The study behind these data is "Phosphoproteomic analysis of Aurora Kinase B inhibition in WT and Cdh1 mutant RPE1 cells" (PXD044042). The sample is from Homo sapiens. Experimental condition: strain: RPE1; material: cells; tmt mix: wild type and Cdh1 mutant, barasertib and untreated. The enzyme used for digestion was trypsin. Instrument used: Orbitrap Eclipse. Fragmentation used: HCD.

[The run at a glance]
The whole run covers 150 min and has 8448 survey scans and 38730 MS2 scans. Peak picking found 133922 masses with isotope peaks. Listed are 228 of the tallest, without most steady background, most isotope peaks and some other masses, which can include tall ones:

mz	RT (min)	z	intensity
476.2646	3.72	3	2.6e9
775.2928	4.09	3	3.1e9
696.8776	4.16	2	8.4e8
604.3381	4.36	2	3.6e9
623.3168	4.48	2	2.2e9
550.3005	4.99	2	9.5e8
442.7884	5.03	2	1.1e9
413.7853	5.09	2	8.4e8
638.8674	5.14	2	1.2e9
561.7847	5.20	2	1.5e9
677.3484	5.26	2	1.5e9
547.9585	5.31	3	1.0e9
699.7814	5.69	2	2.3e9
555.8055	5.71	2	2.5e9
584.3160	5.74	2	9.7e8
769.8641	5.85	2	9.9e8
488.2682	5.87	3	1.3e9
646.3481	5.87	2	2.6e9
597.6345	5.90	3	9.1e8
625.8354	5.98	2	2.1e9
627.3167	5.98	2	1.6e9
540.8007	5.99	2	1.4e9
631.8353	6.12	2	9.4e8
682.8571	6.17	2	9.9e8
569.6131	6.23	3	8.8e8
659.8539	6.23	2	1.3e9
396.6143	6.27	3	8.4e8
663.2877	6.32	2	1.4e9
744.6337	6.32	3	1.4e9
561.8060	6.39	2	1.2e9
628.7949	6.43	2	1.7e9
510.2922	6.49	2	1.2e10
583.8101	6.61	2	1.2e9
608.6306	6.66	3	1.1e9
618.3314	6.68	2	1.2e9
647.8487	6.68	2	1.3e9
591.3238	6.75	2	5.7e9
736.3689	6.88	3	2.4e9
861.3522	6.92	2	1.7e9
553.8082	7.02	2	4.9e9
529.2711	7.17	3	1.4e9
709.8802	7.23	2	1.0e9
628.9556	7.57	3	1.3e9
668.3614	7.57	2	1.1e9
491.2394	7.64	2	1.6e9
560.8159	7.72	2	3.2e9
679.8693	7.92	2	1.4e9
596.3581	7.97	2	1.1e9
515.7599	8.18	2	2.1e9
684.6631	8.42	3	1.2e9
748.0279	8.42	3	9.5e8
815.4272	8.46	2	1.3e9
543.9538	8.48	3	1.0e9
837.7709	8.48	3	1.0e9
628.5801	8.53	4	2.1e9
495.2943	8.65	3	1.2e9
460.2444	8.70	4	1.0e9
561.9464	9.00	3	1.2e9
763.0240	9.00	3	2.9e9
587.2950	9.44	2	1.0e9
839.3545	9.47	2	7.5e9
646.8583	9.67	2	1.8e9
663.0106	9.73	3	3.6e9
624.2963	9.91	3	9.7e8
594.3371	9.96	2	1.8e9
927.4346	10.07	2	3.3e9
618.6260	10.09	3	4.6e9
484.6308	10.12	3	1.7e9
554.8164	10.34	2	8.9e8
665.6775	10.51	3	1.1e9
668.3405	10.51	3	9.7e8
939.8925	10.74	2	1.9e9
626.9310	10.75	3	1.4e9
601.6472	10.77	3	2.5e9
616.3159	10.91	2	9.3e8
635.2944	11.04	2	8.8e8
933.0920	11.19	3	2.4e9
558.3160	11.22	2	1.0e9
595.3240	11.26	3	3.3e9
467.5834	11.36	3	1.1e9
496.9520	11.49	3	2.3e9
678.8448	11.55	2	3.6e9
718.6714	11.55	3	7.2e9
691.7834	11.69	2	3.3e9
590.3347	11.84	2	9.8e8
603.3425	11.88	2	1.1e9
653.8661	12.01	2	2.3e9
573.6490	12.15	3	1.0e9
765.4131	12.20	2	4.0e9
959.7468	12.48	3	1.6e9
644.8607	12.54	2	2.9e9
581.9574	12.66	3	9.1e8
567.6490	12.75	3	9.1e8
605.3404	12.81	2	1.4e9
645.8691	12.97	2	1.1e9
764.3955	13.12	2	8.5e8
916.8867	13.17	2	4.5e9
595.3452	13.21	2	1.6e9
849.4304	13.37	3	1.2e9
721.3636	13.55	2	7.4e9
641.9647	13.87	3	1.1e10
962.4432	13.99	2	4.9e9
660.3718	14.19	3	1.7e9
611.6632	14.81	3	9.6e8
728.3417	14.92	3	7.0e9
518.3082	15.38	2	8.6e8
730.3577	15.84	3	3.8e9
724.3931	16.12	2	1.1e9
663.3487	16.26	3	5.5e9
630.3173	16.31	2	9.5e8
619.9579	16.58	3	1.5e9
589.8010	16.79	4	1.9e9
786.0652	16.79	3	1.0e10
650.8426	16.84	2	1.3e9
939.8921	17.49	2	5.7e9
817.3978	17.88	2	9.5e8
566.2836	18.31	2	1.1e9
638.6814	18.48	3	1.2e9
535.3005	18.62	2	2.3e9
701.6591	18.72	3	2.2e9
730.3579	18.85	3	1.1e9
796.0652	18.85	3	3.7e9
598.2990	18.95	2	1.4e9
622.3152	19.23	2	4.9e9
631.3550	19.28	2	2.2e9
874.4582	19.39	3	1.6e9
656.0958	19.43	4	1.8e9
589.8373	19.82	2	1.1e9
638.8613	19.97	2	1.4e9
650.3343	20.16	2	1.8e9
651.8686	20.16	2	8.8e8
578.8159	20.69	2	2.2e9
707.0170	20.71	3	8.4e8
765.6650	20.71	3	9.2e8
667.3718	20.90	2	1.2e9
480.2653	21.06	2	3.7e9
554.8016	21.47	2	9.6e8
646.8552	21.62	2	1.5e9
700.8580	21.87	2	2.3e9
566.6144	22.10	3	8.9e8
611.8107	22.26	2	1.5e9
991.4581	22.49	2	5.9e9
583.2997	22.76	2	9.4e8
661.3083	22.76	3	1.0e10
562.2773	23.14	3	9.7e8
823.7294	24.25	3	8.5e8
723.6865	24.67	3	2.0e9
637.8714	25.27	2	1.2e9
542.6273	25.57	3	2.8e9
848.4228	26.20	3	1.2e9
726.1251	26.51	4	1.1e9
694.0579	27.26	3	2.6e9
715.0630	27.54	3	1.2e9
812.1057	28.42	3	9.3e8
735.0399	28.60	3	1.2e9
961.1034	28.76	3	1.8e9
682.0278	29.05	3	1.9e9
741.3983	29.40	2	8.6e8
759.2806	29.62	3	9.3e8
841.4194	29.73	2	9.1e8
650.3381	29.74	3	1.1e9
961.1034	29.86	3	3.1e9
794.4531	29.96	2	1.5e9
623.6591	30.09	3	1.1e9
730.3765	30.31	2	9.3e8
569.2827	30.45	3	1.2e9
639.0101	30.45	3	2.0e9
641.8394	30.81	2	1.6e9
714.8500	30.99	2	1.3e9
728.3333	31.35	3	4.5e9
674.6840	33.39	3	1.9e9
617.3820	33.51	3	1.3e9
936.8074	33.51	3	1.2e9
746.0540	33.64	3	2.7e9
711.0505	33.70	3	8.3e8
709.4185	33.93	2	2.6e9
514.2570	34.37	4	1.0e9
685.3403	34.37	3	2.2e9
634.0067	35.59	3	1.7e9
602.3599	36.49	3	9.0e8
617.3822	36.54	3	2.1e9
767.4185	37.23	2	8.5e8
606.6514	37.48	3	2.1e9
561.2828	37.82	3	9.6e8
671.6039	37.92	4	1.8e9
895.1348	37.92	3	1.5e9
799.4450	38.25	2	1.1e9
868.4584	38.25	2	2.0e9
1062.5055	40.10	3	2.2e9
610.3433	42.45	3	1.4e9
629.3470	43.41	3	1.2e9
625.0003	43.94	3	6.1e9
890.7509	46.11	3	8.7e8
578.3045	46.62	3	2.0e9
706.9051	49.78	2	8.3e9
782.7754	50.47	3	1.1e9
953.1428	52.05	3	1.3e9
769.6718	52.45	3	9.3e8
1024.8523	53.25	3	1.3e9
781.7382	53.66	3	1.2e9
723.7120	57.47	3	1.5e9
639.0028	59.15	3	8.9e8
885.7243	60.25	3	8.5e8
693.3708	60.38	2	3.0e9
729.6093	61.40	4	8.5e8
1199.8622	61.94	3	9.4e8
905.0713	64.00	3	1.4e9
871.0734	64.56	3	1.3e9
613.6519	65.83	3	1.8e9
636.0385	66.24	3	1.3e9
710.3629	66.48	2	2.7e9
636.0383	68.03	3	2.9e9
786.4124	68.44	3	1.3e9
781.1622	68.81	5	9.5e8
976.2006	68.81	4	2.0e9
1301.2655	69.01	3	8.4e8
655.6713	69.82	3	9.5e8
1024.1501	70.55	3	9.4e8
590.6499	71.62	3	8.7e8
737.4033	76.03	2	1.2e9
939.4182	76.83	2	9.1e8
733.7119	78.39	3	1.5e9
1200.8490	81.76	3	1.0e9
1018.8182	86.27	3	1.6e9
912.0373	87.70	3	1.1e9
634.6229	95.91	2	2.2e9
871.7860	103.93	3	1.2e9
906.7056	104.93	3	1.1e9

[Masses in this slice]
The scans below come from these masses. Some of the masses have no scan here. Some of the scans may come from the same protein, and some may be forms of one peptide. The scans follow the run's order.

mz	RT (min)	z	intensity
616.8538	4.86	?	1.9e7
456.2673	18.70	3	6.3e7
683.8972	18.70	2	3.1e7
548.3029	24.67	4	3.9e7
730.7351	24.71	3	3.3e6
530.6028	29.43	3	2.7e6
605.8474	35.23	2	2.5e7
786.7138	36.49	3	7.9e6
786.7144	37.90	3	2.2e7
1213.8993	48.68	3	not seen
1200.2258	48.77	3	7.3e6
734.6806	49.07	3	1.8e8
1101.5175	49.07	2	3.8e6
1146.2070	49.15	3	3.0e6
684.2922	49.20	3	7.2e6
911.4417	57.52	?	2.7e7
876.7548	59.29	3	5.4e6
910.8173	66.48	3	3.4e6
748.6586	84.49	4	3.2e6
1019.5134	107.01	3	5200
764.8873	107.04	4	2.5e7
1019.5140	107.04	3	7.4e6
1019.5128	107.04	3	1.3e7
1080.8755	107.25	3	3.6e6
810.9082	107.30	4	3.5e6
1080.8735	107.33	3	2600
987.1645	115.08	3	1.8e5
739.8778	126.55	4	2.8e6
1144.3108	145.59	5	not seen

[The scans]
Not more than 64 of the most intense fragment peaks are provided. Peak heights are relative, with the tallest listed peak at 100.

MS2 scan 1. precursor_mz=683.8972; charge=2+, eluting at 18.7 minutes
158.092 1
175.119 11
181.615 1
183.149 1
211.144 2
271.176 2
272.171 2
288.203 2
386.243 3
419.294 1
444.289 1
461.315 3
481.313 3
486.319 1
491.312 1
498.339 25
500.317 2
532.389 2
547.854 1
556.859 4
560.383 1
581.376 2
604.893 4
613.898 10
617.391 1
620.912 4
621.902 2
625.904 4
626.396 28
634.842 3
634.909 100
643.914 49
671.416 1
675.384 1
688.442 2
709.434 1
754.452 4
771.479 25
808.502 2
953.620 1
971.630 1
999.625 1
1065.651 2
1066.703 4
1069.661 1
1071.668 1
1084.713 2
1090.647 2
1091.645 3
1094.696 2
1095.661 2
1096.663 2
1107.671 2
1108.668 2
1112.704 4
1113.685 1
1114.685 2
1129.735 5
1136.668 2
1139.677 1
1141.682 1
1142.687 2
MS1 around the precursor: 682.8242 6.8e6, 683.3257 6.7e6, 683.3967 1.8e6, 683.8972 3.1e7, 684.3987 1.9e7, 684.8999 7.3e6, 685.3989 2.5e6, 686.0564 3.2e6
Call: [TMTpro]-RVQT[Phospho]PLLR (firm)
Assignments: 175.12 = y1, 288.20 = y2, 498.34 = y4, 461.32 = b1, 560.38 = b2, 688.44 = b3, 158.09 = y1-17, 271.18 = y2-17, 481.31 = y4-17, 581.38 = y5-98, 709.43 = y6-98, 808.50 = y7-98, 671.42 = b3-17, 771.48 = b4-98, 386.24 = b4-98^2+, 491.31 = b6-98^2+, 1094.70 = b7-98, 547.85 = b7-98^2+, 532.39 = a2, 634.91 = prec-98^2+, 675.38 = prec-17^2+, 183.15 = int(PL-28), 211.14 = int(PL)

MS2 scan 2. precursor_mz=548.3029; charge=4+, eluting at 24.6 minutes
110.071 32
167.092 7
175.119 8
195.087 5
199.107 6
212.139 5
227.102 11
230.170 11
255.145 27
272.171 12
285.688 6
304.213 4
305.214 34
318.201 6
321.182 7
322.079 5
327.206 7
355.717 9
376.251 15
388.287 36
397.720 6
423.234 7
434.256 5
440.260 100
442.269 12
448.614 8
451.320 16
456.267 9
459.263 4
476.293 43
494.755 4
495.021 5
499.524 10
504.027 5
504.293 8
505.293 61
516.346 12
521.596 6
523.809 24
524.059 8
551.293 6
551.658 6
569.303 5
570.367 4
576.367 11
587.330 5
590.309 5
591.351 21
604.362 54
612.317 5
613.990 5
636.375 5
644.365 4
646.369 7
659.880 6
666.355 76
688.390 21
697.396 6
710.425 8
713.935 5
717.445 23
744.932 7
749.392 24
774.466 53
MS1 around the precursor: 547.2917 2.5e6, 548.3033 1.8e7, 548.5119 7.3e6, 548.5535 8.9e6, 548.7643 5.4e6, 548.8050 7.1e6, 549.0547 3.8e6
Call: [TMTpro]-AEVLGHK[TMTpro]T[Phospho]PEPAPR (firm)
Assignments: 175.12 = y1, 272.17 = y2, 440.26 = y4, 569.30 = y5, 666.36 = y6, 376.25 = b1, 505.29 = b2, 604.36 = b3, 717.45 = b4, 774.47 = b5, 456.27 = b6^2+, 448.61 = b7^3+, 255.15 = y2-17, 423.23 = y4-17, 551.29 = y5-18, 749.39 = y7-98, 591.35 = y8-98^2+, 659.88 = y9-98^2+, 688.39 = y10-98^2+, 744.93 = y11-98^2+, 713.94 = b8-98^2+, 576.37 = a3, 523.81 = prec-98^4+, 167.09 = int(GH-28), 195.09 = int(GH), 199.11 = int(PE-28), 227.10 = int(PE), 570.37 = int(HK[TMTpro]), 110.07 = imm(H), 305.21 = tag ion, 524.06 = prec-98^4+ isotope

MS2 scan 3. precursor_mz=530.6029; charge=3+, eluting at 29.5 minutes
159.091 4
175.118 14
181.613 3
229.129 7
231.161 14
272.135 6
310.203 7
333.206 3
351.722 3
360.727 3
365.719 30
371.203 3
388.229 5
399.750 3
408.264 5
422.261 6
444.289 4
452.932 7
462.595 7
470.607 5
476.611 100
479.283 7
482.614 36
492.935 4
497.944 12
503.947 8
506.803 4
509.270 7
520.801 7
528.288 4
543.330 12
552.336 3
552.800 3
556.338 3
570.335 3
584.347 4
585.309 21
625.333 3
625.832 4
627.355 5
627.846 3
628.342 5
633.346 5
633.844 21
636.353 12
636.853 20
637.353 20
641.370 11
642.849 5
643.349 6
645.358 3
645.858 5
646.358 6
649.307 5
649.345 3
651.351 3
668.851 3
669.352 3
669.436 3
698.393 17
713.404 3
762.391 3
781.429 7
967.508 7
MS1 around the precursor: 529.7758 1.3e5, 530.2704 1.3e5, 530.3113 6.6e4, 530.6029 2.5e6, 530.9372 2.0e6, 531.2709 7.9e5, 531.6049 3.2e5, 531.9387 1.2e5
Call: [TMTpro]-RWT[Phospho]LGGM[Oxidation]VNR (firm)
Assignments: 175.12 = y1, 388.23 = y3, 649.31 = y6, 762.39 = y7, 231.16 = b1^2+, 272.14 = y2-17, 371.20 = y3-17, 528.29 = y5-64, 585.31 = y6-64, 698.39 = y7-64, 365.72 = b3-98^2+, 422.26 = b4-98^2+, 479.28 = b6-98^2+, 552.80 = b7-98^2+, 497.94 = prec-98^3+, 509.27 = prec-64^3+, 159.09 = imm(W)

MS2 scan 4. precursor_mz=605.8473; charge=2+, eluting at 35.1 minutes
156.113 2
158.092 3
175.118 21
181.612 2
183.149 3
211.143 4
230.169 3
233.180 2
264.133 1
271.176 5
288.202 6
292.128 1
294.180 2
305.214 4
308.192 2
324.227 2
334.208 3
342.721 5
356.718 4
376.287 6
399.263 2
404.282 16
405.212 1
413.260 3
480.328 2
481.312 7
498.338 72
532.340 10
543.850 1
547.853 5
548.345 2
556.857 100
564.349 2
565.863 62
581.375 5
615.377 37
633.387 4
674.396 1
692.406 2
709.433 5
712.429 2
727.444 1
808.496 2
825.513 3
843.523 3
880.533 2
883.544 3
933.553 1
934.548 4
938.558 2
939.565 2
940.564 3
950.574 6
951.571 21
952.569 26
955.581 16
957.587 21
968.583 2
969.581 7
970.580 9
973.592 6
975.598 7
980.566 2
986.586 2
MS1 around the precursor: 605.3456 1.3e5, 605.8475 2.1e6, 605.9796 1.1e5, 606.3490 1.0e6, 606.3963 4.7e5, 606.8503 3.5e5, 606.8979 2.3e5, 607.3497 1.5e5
Compared with scan 1, this peptide measures about 156.10 Da lighter. Recurring here: that scan's y1, y2 and y4. Moved by the same mass: that scan's b2 to 404.28 (b1 here), b3 to 532.34 (b2 here).
Call: [TMTpro]-VQT[Phospho]PLLR (firm)
Assignments: 175.12 = y1, 288.20 = y2, 498.34 = y4, 404.28 = b1, 532.34 = b2, 158.09 = y1-17, 271.18 = y2-17, 480.33 = y4-18, 481.31 = y4-17, 581.38 = y5-98, 709.43 = y6-98, 615.38 = b3-98, 712.43 = b4-98, 825.51 = b5-98, 376.29 = a1, 556.86 = prec-98^2+, 183.15 = int(PL-28), 211.14 = int(PL), 324.23 = int(PLL), 305.21 = tag ion

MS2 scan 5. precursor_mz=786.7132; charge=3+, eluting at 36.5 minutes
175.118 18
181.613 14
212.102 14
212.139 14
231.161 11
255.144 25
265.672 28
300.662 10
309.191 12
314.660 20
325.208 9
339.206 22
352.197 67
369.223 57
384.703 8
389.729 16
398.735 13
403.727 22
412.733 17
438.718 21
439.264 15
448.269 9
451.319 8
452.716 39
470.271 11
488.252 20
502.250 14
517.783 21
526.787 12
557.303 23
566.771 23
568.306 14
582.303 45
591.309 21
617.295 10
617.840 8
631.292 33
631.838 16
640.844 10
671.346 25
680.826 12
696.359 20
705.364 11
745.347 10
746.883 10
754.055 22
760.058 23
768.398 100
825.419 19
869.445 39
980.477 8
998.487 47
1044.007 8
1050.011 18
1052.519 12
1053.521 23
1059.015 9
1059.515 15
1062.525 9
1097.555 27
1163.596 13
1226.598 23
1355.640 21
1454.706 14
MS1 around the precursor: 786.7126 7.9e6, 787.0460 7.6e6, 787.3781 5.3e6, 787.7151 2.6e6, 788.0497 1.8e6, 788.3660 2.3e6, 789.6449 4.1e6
Call: [TMTpro]-RS[Phospho]FEVEEVETPNSTPPR (firm)
Assignments: 175.12 = y1, 369.22 = y3, 470.27 = y4, 557.30 = y5, 671.35 = y6, 768.40 = y7, 384.70 = y7^2+, 869.45 = y8, 998.49 = y9, 1097.56 = y10, 1226.60 = y11, 1355.64 = y12, 1454.71 = y13, 231.16 = b1^2+, 314.66 = b2^2+, 452.72 = b4^2+, 502.25 = b5^2+, 566.77 = b6^2+, 631.29 = b7^2+, 680.83 = b8^2+, 745.35 = b9^2+, 255.14 = y2-17, 352.20 = y3-17, 980.48 = y9-18, 265.67 = b2-98^2+, 339.21 = b3-98^2+, 403.73 = b4-98^2+, 517.78 = b6-98^2+, 1163.60 = b7-98, 582.30 = b7-98^2+, 631.84 = b8-98^2+, 696.36 = b9-98^2+, 746.88 = b10-98^2+, 754.06 = prec-98^3+, 212.10 = int(PN)

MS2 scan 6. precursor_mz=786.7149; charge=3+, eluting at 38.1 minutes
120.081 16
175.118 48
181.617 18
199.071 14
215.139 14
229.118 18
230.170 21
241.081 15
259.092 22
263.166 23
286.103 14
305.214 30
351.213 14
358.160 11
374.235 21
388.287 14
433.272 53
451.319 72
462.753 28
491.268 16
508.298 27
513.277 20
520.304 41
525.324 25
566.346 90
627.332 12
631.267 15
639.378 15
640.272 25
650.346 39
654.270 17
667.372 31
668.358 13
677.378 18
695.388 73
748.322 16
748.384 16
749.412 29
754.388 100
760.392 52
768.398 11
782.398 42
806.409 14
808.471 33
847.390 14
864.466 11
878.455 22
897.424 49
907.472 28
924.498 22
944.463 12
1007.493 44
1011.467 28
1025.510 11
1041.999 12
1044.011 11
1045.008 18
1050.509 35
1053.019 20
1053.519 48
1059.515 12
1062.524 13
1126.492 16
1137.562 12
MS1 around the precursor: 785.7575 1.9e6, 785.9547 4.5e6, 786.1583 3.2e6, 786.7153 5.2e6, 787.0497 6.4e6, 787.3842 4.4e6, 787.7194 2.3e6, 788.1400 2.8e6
Call: [TMTpro]-S[Phospho]FEVEEVETPNSTPPRR (firm)
Assignments: 175.12 = y1, 525.32 = y4, 263.17 = y4^2+, 924.50 = y8, 462.75 = y8^2+, 513.28 = y9^2+, 627.33 = y11^2+, 748.32 = b3, 847.39 = b4, 508.30 = y4-17, 695.39 = y6-18, 907.47 = y8-17, 1137.56 = y10-17, 650.35 = b3-98, 749.41 = b4-98, 878.46 = b5-98, 1007.49 = b6-98, 351.21 = int(PPR), 358.16 = int(EVE), 120.08 = imm(F), 305.21 = tag ion

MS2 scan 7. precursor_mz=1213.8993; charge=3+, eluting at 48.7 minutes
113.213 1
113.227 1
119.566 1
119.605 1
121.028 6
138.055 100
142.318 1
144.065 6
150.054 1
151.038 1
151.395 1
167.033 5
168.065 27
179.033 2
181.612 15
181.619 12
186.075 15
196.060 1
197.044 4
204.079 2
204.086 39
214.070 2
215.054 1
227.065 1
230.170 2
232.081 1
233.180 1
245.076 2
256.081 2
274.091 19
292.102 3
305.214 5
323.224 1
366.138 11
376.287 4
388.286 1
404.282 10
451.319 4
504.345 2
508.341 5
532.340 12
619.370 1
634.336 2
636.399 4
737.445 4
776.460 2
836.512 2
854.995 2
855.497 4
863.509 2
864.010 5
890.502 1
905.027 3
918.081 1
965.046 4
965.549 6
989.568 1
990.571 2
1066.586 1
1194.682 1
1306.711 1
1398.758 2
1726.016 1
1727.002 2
Call: [TMTpro]-VQPFN[Glycan:HexNAc4Hex5NeuAc1]VTQGK[TMTpro] (good)
Assignments: 451.32 = y1, 508.34 = y2, 636.40 = y3, 737.45 = y4, 836.51 = y5, 1194.68 = y8, 404.28 = b1, 532.34 = b2, 776.46 = b4, 890.50 = b5, 989.57 = b6, 619.37 = y3-17, 376.29 = a1, 504.35 = a2, 138.06 = ox HexNAc fragment, 144.07 = ox HexNAc fragment, 168.07 = ox HexNAc-2H2O, 186.08 = ox HexNAc-H2O, 204.09 = ox HexNAc, 274.09 = ox NeuAc-H2O, 292.10 = ox NeuAc, 366.14 = ox HexHexNAc, 863.51 = Y0^2+, 965.05 = Y1^2+, 1066.59 = Y2^2+, 1726.02 = Y0, 305.21 = tag ion, 965.55 = Y1^2+ isotope

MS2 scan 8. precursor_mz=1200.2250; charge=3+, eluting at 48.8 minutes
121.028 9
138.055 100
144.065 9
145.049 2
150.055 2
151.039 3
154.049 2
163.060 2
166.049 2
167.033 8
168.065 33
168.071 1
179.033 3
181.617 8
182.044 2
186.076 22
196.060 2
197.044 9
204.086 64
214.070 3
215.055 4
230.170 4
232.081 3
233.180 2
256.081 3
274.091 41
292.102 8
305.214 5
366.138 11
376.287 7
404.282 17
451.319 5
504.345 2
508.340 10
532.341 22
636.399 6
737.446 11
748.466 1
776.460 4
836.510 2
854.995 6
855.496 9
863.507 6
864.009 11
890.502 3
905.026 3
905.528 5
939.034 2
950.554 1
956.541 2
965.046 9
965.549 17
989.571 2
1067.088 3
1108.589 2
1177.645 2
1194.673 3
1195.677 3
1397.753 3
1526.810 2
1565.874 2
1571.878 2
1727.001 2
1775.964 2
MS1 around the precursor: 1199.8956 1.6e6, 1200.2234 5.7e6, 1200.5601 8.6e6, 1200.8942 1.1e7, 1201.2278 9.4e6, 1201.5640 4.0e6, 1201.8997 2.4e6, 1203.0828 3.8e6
Call: [TMTpro]-VQPFN[Glycan:HexNAc3Hex6NeuAc1]VTQGK[TMTpro] (good)
Assignments: 451.32 = y1, 508.34 = y2, 636.40 = y3, 737.45 = y4, 836.51 = y5, 950.55 = y6, 1194.67 = y8, 404.28 = b1, 532.34 = b2, 776.46 = b4, 890.50 = b5, 989.57 = b6, 1177.65 = y8-17, 376.29 = a1, 504.35 = a2, 748.47 = a4, 138.06 = ox HexNAc fragment, 144.07 = ox HexNAc fragment, 168.07 = ox HexNAc-2H2O, 186.08 = ox HexNAc-H2O, 204.09 = ox HexNAc, 274.09 = ox NeuAc-H2O, 292.10 = ox NeuAc, 366.14 = ox HexHexNAc, 863.51 = Y0^2+, 965.05 = Y1^2+, 305.21 = tag ion, 864.01 = Y0^2+ isotope, 965.55 = Y1^2+ isotope, 1195.68 = y8 isotope

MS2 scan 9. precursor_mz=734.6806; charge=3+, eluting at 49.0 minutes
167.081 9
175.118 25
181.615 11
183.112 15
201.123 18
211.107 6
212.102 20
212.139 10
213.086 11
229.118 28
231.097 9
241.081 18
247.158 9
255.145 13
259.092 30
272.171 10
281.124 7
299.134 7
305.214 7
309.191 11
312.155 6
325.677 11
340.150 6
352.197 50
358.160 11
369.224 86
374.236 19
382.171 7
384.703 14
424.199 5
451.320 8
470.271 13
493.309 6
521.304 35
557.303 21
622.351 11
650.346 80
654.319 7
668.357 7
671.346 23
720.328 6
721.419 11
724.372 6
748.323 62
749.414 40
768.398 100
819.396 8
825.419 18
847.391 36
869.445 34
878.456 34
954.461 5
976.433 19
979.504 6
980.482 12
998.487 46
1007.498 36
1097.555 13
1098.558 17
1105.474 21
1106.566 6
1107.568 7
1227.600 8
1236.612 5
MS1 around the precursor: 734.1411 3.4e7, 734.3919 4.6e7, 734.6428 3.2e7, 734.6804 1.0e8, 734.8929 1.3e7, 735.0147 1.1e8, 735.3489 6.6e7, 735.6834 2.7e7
Compared with scan 5, this peptide measures about 156.10 Da lighter. Recurring here: that scan's y4, y5, y6, y7, y7^2+, y8, y9 and y10.
Call: [TMTpro]-S[Phospho]FEVEEVETPNSTPPR (firm)
Assignments: 175.12 = y1, 272.17 = y2, 369.22 = y3, 470.27 = y4, 557.30 = y5, 671.35 = y6, 768.40 = y7, 384.70 = y7^2+, 869.45 = y8, 998.49 = y9, 1097.56 = y10, 748.32 = b3, 847.39 = b4, 976.43 = b5, 1105.47 = b6, 255.15 = y2-17, 352.20 = y3-17, 654.32 = y6-17, 980.48 = y9-18, 521.30 = b2-98, 650.35 = b3-98, 749.41 = b4-98, 878.46 = b5-98, 1007.50 = b6-98, 1106.57 = b7-98, 720.33 = a3, 819.40 = a4, 201.12 = int(EV-28), 211.11 = int(EV-18), 212.10 = int(PN), 213.09 = int(ET-18), 229.12 = int(EV), 231.10 = int(ET), 241.08 = int(EE-18), 259.09 = int(EE), 281.12 = int(PNS-18), 299.13 = int(PNS), 340.15 = int(EVE-18), 358.16 = int(EVE), 305.21 = tag ion, 1098.56 = y10 isotope, 1107.57 = b7-98 isotope

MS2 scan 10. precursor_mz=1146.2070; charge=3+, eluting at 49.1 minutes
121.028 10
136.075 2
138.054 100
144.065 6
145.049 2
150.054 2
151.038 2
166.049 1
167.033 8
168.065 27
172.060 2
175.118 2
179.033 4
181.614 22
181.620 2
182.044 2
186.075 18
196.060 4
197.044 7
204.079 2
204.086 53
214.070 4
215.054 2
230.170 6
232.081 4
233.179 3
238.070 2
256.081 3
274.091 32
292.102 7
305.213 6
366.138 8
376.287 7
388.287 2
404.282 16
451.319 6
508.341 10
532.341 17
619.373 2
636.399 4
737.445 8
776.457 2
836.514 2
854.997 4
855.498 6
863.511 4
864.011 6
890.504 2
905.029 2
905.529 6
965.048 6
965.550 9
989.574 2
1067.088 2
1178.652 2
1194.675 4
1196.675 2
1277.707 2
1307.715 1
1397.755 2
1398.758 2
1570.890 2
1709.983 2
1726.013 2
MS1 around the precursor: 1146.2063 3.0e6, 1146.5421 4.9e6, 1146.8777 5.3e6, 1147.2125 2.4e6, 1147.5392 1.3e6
Call: [TMTpro]-VQPFN[Glycan:HexNAc3Hex5NeuAc1]VTQGK[TMTpro] (good)
Assignments: 451.32 = y1, 508.34 = y2, 636.40 = y3, 737.45 = y4, 836.51 = y5, 1194.68 = y8, 404.28 = b1, 532.34 = b2, 776.46 = b4, 890.50 = b5, 989.57 = b6, 619.37 = y3-17, 376.29 = a1, 138.05 = ox HexNAc fragment, 144.07 = ox HexNAc fragment, 168.07 = ox HexNAc-2H2O, 186.08 = ox HexNAc-H2O, 204.09 = ox HexNAc, 274.09 = ox NeuAc-H2O, 292.10 = ox NeuAc, 366.14 = ox HexHexNAc, 863.51 = Y0^2+, 965.05 = Y1^2+, 1726.01 = Y0, 305.21 = tag ion, 864.01 = Y0^2+ isotope, 965.55 = Y1^2+ isotope

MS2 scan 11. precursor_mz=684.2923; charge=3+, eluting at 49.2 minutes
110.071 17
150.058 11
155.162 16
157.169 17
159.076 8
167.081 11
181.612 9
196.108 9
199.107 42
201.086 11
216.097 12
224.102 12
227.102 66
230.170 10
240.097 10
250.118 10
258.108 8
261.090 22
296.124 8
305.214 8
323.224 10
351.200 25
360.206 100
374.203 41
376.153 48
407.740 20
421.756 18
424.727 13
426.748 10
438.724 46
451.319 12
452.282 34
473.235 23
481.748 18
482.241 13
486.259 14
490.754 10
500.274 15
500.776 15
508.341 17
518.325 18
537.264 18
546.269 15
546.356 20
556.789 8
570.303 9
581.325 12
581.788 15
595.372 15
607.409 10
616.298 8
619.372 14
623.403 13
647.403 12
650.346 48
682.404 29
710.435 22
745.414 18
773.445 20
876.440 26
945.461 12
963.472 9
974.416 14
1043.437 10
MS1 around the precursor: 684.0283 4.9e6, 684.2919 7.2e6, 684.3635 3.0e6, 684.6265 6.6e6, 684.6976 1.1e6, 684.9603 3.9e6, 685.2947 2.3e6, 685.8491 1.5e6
Call: [TMTpro]-FES[Phospho]PESQASAEQPEM (firm)
Assignments: 150.06 = y1, 376.15 = y3, 452.28 = b1, 581.33 = b2, 974.42 = b5, 261.09 = y2-18, 650.35 = b3-98, 876.44 = b5-98, 963.47 = b6-98, 1043.44 = b6-18, 305.21 = tag ion

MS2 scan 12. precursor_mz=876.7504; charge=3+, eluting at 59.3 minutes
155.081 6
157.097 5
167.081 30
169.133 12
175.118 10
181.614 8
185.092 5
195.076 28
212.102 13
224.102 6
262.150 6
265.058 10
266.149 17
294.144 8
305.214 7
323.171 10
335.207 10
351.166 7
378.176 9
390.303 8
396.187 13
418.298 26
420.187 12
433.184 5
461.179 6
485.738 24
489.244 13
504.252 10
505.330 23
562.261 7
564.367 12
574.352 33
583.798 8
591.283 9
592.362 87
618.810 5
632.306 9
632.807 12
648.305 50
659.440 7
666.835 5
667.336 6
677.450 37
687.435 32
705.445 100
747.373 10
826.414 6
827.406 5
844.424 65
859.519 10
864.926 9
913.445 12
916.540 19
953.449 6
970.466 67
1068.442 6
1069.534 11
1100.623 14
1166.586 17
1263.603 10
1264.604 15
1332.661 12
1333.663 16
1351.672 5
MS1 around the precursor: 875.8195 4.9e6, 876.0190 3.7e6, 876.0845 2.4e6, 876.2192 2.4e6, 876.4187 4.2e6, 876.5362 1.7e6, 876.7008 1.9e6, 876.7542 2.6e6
Call: not identified

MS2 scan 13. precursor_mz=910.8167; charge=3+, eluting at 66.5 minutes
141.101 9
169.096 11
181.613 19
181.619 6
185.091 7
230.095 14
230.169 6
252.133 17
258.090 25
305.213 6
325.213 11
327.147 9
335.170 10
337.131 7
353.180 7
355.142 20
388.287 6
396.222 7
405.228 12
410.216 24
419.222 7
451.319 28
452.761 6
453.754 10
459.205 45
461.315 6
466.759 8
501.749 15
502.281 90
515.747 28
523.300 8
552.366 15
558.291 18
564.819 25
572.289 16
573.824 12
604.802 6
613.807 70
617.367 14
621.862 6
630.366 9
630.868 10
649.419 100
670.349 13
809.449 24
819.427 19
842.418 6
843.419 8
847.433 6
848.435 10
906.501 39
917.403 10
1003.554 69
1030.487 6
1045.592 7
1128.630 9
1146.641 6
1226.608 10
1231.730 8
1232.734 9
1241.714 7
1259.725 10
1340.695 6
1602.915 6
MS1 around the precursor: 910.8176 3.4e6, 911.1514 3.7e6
Call: [TMTpro]-RSS[Phospho]SDLITLPATTPPC[Carbamidomethyl]PTK[TMTpro] (tentative); [TMTpro]-RS[Phospho]SSDLITLPATTPPC[Carbamidomethyl]PTK[TMTpro] (speculative); [TMTpro]-RSSS[Phospho]DLITLPATTPPC[Carbamidomethyl]PTK[TMTpro] (speculative)
Assignments (top candidate): 451.32 = y1, 552.37 = y2, 649.42 = y3, 325.21 = y3^2+, 809.45 = y4, 405.23 = y4^2+, 906.50 = y5, 453.75 = y5^2+, 1003.55 = y6, 502.28 = y6^2+, 461.32 = b1, 917.40 = b5, 459.21 = b5^2+, 1030.49 = b6, 515.75 = b6^2+, 572.29 = b7^2+, 396.22 = y4-18^2+, 617.37 = b3-98, 819.43 = b5-98, 410.22 = b5-98^2+, 466.76 = b6-98^2+, 1045.59 = b7-98, 523.30 = b7-98^2+, 1146.64 = b8-98, 1226.61 = b8-18, 573.82 = b8-98^2+, 613.81 = b8-18^2+, 1259.73 = b9-98, 630.37 = b9-98^2+, 670.35 = b9-18^2+, 141.10 = int(PA-28), 169.10 = int(PA), 230.10 = int(PC[Carbamidomethyl]-28), 258.09 = int(PC[Carbamidomethyl]), 355.14 = int(PPC[Carbamidomethyl]), 305.21 = tag ion, 630.87 = b9-98^2+ isotope

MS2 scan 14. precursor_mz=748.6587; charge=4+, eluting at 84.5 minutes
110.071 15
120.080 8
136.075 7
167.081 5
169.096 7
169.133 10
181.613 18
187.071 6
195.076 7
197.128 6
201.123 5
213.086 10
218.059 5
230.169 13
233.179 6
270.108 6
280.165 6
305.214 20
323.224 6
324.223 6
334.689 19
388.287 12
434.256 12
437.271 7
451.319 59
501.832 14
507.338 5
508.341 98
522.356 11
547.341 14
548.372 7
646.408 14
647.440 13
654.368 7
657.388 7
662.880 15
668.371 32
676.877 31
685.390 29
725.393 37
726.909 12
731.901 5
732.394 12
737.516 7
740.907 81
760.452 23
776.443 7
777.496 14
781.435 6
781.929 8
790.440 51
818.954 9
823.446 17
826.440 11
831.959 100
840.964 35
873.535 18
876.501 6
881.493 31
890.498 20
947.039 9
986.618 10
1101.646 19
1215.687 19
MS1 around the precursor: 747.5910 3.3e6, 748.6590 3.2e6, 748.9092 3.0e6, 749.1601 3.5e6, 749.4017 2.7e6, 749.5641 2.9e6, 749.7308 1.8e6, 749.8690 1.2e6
Call: [TMTpro]-ELVNLIDNHQVTVISGETGC[Carbamidomethyl]GK[TMTpro] (firm)
Assignments: 451.32 = y1, 508.34 = y2, 668.37 = y3, 334.69 = y3^2+, 725.39 = y4, 826.44 = y5, 434.26 = b1, 547.34 = b2, 646.41 = b3, 760.45 = b4, 873.54 = b5, 986.62 = b6, 1101.65 = b7, 1215.69 = b8, 676.88 = b9^2+, 740.91 = b10^2+, 790.44 = b11^2+, 840.96 = b12^2+, 890.50 = b13^2+, 947.04 = b14^2+, 731.90 = b10-18^2+, 732.39 = b10-17^2+, 781.44 = b11-18^2+, 781.93 = b11-17^2+, 831.96 = b12-18^2+, 881.49 = b13-18^2+, 187.07 = int(GE), 201.12 = int(VT), 218.06 = int(GC[Carbamidomethyl]), 110.07 = imm(H), 305.21 = tag ion

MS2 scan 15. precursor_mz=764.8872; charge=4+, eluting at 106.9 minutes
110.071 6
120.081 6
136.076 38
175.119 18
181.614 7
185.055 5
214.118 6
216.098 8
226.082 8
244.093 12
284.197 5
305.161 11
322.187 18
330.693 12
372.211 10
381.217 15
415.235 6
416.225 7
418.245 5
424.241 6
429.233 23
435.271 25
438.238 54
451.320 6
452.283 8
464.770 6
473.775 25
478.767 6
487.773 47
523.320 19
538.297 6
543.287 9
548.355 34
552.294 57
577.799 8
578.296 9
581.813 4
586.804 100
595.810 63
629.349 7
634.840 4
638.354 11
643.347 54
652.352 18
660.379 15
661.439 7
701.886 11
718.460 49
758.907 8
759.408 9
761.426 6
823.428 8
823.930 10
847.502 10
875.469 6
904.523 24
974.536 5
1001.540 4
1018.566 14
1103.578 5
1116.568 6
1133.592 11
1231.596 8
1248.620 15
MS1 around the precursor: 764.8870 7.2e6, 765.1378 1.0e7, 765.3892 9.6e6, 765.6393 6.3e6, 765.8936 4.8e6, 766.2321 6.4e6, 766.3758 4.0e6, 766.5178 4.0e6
Call: [TMTpro]-FAHTNVESLVNEYDDNGEGIILFR (firm)
Assignments: 175.12 = y1, 322.19 = y2, 435.27 = y3, 548.36 = y4, 661.44 = y5, 718.46 = y6, 847.50 = y7, 904.52 = y8, 1018.57 = y9, 1133.59 = y10, 1248.62 = y11, 452.28 = b1, 523.32 = b2, 660.38 = b3, 330.69 = b3^2+, 761.43 = b4, 381.22 = b4^2+, 875.47 = b5, 438.24 = b5^2+, 974.54 = b6, 487.77 = b6^2+, 1103.58 = b7, 552.29 = b7^2+, 595.81 = b8^2+, 652.35 = b9^2+, 701.89 = b10^2+, 758.91 = b11^2+, 823.43 = b12^2+, 305.16 = y2-17, 418.25 = y3-17, 1001.54 = y9-17, 1116.57 = y10-17, 1231.60 = y11-17, 372.21 = b4-18^2+, 429.23 = b5-18^2+, 478.77 = b6-18^2+, 543.29 = b7-18^2+, 586.80 = b8-18^2+, 643.35 = b9-18^2+, 214.12 = int(NV), 216.10 = int(TN), 226.08 = int(NE-18), 244.09 = int(NE), 284.20 = int(GII), 110.07 = imm(H), 120.08 = imm(F), 136.08 = imm(Y), 759.41 = b11^2+ isotope, 823.93 = b12^2+ isotope

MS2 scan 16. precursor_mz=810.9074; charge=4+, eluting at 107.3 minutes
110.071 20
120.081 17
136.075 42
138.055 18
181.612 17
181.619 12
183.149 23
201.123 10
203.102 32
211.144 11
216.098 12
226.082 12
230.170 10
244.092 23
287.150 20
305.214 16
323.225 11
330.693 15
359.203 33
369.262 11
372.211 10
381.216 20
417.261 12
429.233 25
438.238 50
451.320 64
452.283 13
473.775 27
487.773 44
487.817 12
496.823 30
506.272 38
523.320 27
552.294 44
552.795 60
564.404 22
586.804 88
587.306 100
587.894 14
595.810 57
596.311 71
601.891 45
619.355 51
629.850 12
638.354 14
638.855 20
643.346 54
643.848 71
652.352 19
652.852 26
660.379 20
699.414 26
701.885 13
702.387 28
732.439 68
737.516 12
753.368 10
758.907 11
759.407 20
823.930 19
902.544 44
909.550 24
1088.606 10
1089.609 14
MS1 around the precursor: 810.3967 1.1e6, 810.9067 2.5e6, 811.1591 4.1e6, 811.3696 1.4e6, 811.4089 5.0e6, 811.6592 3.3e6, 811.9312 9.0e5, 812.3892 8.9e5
Against scan 15, this peptide measures about 184.08 Da heavier. Shared peaks include that scan's b4^2+, b5^2+, b6^2+, b7^2+, b8^2+, b9^2+, b10^2+ and b11^2+. Shifted by that mass: that scan's y1 to 359.20 (y3 here), y2 to 506.27 (y4 here), y3 to 619.36 (y5 here), y4 to 732.44 (y6 here), y6 to 902.54 (y8 here).
Call: [TMTpro]-FAHTNVESLVNEYDDNGEGIILFRPS (firm)
Assignments: 203.10 = y2, 359.20 = y3, 506.27 = y4, 619.36 = y5, 732.44 = y6, 902.54 = y8, 1088.61 = y10, 452.28 = b1, 523.32 = b2, 660.38 = b3, 330.69 = b3^2+, 381.22 = b4^2+, 438.24 = b5^2+, 487.77 = b6^2+, 552.29 = b7^2+, 595.81 = b8^2+, 652.35 = b9^2+, 701.89 = b10^2+, 758.91 = b11^2+, 372.21 = b4-18^2+, 429.23 = b5-18^2+, 586.80 = b8-18^2+, 643.35 = b9-18^2+, 201.12 = int(SL), 216.10 = int(TN), 226.08 = int(NE-18), 244.09 = int(NE), 417.26 = int(LFR), 110.07 = imm(H), 120.08 = imm(F), 136.08 = imm(Y), 305.21 = tag ion, 552.80 = b7^2+ isotope, 587.31 = b8-18^2+ isotope, 596.31 = b8^2+ isotope, 643.85 = b9-18^2+ isotope, 652.85 = b9^2+ isotope

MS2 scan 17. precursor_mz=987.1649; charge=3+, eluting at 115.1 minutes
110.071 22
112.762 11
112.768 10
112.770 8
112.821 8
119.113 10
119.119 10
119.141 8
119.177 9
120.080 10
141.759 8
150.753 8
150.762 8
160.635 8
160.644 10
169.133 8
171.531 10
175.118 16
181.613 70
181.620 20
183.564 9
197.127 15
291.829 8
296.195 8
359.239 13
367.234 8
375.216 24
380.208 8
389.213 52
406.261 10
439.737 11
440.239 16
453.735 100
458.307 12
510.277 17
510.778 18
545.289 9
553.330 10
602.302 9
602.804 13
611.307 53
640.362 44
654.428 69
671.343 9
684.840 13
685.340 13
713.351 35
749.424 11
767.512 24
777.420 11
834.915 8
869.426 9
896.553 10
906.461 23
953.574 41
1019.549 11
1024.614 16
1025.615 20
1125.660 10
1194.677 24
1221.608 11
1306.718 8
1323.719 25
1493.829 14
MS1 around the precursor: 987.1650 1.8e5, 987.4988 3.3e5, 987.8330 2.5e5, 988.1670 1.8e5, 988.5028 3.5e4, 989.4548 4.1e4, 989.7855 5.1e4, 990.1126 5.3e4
Call: [TMTpro]-TFSHELSDFGLES[Phospho]TAGEIPVVAIR (good)
Assignments: 175.12 = y1, 359.24 = y3, 458.31 = y4, 654.43 = y6, 767.51 = y7, 896.55 = y8, 953.57 = y9, 1024.61 = y10, 1125.66 = y11, 406.26 = b1, 553.33 = b2, 640.36 = b3, 777.42 = b4, 389.21 = b4^2+, 906.46 = b5, 453.74 = b5^2+, 1019.55 = b6, 510.28 = b6^2+, 1221.61 = b8, 611.31 = b8^2+, 684.84 = b9^2+, 713.35 = b10^2+, 1194.68 = y12-98, 1323.72 = y13-98, 1493.83 = y15-98, 380.21 = b4-18^2+, 602.30 = b8-18^2+, 749.42 = a4, 169.13 = int(PV-28), 197.13 = int(PV), 296.20 = int(PVV), 367.23 = int(PVVA), 110.07 = imm(H), 120.08 = imm(F), 510.78 = b6^2+ isotope, 602.80 = b8-18^2+ isotope, 685.34 = b9^2+ isotope, 1025.62 = y10 isotope

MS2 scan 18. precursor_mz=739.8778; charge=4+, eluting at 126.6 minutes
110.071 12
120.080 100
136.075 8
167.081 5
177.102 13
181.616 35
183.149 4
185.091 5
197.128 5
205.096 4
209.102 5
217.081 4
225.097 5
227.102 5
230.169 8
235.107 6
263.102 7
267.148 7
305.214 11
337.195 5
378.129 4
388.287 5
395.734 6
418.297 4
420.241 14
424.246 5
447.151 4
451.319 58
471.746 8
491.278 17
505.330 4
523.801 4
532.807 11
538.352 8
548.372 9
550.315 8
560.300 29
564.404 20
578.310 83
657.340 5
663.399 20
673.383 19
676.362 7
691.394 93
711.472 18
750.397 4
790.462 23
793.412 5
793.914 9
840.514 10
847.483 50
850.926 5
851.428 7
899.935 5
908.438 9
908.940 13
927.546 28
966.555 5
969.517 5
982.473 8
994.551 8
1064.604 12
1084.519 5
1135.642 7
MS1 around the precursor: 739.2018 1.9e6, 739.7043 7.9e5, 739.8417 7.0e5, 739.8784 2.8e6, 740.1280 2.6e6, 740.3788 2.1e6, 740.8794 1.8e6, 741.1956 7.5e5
Call: [TMTpro]-DASIVGFFDDSFSEAHSEFLK[TMTpro] (firm)
Assignments: 451.32 = y1, 564.40 = y2, 711.47 = y3, 840.51 = y4, 927.55 = y5, 1064.60 = y6, 532.81 = y6^2+, 1135.64 = y7, 676.36 = y9^2+, 793.41 = y11^2+, 850.93 = y12^2+, 908.44 = y13^2+, 420.24 = b1, 491.28 = b2, 578.31 = b3, 691.39 = b4, 790.46 = b5, 847.48 = b6, 994.55 = b7, 523.80 = y6-18^2+, 560.30 = b3-18, 673.38 = b4-18, 550.32 = a3, 663.40 = a4, 966.56 = a7, 177.10 = int(GF-28), 205.10 = int(GF), 209.10 = int(AH), 217.08 = int(SE), 225.10 = int(HS), 235.11 = int(SF), 263.10 = int(FD), 378.13 = int(FDD), 110.07 = imm(H), 120.08 = imm(F), 305.21 = tag ion, 793.91 = y11^2+ isotope, 851.43 = y12^2+ isotope, 908.94 = y13^2+ isotope

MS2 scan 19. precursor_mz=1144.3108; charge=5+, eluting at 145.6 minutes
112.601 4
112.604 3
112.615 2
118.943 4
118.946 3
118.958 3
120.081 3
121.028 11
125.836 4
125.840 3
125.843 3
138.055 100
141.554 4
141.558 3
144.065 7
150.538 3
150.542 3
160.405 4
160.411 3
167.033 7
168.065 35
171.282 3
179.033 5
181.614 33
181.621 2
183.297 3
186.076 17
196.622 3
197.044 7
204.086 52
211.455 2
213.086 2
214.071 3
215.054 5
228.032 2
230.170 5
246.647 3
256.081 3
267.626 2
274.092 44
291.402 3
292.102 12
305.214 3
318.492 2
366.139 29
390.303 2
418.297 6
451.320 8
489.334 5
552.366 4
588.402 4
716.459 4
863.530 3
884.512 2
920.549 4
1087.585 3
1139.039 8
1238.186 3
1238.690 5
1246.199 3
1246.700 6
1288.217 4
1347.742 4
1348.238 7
Call: [TMTpro]-IAVQFGPGFSWIAN[Glycan:HexNAc6Hex7NeuAc3]FTK[TMTpro] (good)
Assignments: 451.32 = y1, 552.37 = y2, 884.51 = y5, 418.30 = b1, 489.33 = b2, 588.40 = b3, 716.46 = b4, 863.53 = b5, 920.55 = b6, 390.30 = a1, 138.06 = ox HexNAc fragment, 144.07 = ox HexNAc fragment, 168.07 = ox HexNAc-2H2O, 186.08 = ox HexNAc-H2O, 204.09 = ox HexNAc, 274.09 = ox NeuAc-H2O, 292.10 = ox NeuAc, 366.14 = ox HexHexNAc, 1246.20 = Y0^2+, 1347.74 = Y1^2+, 120.08 = imm(F), 305.21 = tag ion, 1246.70 = Y0^2+ isotope, 1348.24 = Y1^2+ isotope

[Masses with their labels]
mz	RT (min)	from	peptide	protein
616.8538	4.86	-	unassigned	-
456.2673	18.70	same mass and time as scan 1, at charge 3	[TMTpro]-RVQT[Phospho]PLLR	SEPTIN9
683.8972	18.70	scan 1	[TMTpro]-RVQT[Phospho]PLLR	SEPTIN9
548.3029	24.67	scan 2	[TMTpro]-AEVLGHK[TMTpro]T[Phospho]PEPAPR	SEPTIN9
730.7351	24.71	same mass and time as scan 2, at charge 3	[TMTpro]-AEVLGHK[TMTpro]T[Phospho]PEPAPR	SEPTIN9
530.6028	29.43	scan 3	[TMTpro]-RWT[Phospho]LGGM[Oxidation]VNR	SH3PXD2A
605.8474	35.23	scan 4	[TMTpro]-VQT[Phospho]PLLR	SEPTIN9
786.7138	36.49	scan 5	[TMTpro]-RS[Phospho]FEVEEVETPNSTPPR	SEPTIN9
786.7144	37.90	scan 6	[TMTpro]-S[Phospho]FEVEEVETPNSTPPRR	SEPTIN9
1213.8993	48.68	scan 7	[TMTpro]-VQPFN[Glycan:HexNAc4Hex5NeuAc1]VTQGK[TMTpro]	LAMP2
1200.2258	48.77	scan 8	[TMTpro]-VQPFN[Glycan:HexNAc3Hex6NeuAc1]VTQGK[TMTpro]	LAMP2
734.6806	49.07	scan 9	[TMTpro]-S[Phospho]FEVEEVETPNSTPPR	SEPTIN9
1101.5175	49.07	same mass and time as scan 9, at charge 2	[TMTpro]-S[Phospho]FEVEEVETPNSTPPR	SEPTIN9
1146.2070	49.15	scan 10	[TMTpro]-VQPFN[Glycan:HexNAc3Hex5NeuAc1]VTQGK[TMTpro]	LAMP2
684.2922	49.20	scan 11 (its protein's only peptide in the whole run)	[TMTpro]-FES[Phospho]PESQASAEQPEM	VPS26A (rests on one peptide)
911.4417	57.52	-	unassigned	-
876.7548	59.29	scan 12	unassigned	-
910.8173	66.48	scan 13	[TMTpro]-RSS[Phospho]SDLITLPATTPPC[Carbamidomethyl]PTK[TMTpro] (site uncertain)	SH3PXD2A
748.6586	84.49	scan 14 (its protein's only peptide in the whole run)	[TMTpro]-ELVNLIDNHQVTVISGETGC[Carbamidomethyl]GK[TMTpro]	DHX36 (rests on one peptide)
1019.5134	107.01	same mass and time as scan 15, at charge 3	[TMTpro]-FAHTNVESLVNEYDDNGEGIILFR	PDIA3
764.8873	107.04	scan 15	[TMTpro]-FAHTNVESLVNEYDDNGEGIILFR	PDIA3
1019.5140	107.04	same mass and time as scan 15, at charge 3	[TMTpro]-FAHTNVESLVNEYDDNGEGIILFR	PDIA3
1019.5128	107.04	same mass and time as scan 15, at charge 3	[TMTpro]-FAHTNVESLVNEYDDNGEGIILFR	PDIA3
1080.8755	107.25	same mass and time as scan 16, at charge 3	[TMTpro]-FAHTNVESLVNEYDDNGEGIILFRPS	PDIA3
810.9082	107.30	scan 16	[TMTpro]-FAHTNVESLVNEYDDNGEGIILFRPS	PDIA3
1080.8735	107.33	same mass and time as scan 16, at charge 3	[TMTpro]-FAHTNVESLVNEYDDNGEGIILFRPS	PDIA3
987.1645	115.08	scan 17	[TMTpro]-TFSHELSDFGLES[Phospho]TAGEIPVVAIR	PDIA3
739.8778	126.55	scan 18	[TMTpro]-DASIVGFFDDSFSEAHSEFLK[TMTpro]	PDIA3
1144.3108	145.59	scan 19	[TMTpro]-IAVQFGPGFSWIAN[Glycan:HexNAc6Hex7NeuAc3]FTK[TMTpro]	LAMP2

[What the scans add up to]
- Scans 1, 2, 4, 5, 6 and 9: 6 peptides of Septin-9 (SEPTIN9, Q9UHD8). These scans cover residues 29-53 and 135-148 of its 586 residues.
- Scans 3 and 13: 2 peptides of SH3 and PX domain-containing protein 2A (SH3PXD2A, Q5TCZ1). These scans cover residues 254-263 and 817-835 of its 1133 residues.
- Scans 7, 8, 10 and 19: 2 peptides of Lysosome-associated membrane glycoprotein 2 (LAMP2, P13473). These scans cover residues 88-104 and 352-361 of its 410 residues.
- Scans 15, 16, 17 and 18: 4 peptides of Protein disulfide-isomerase A3 (PDIA3, P30101). These scans cover residues 153-173, 184-209 and 306-329 of its 505 residues.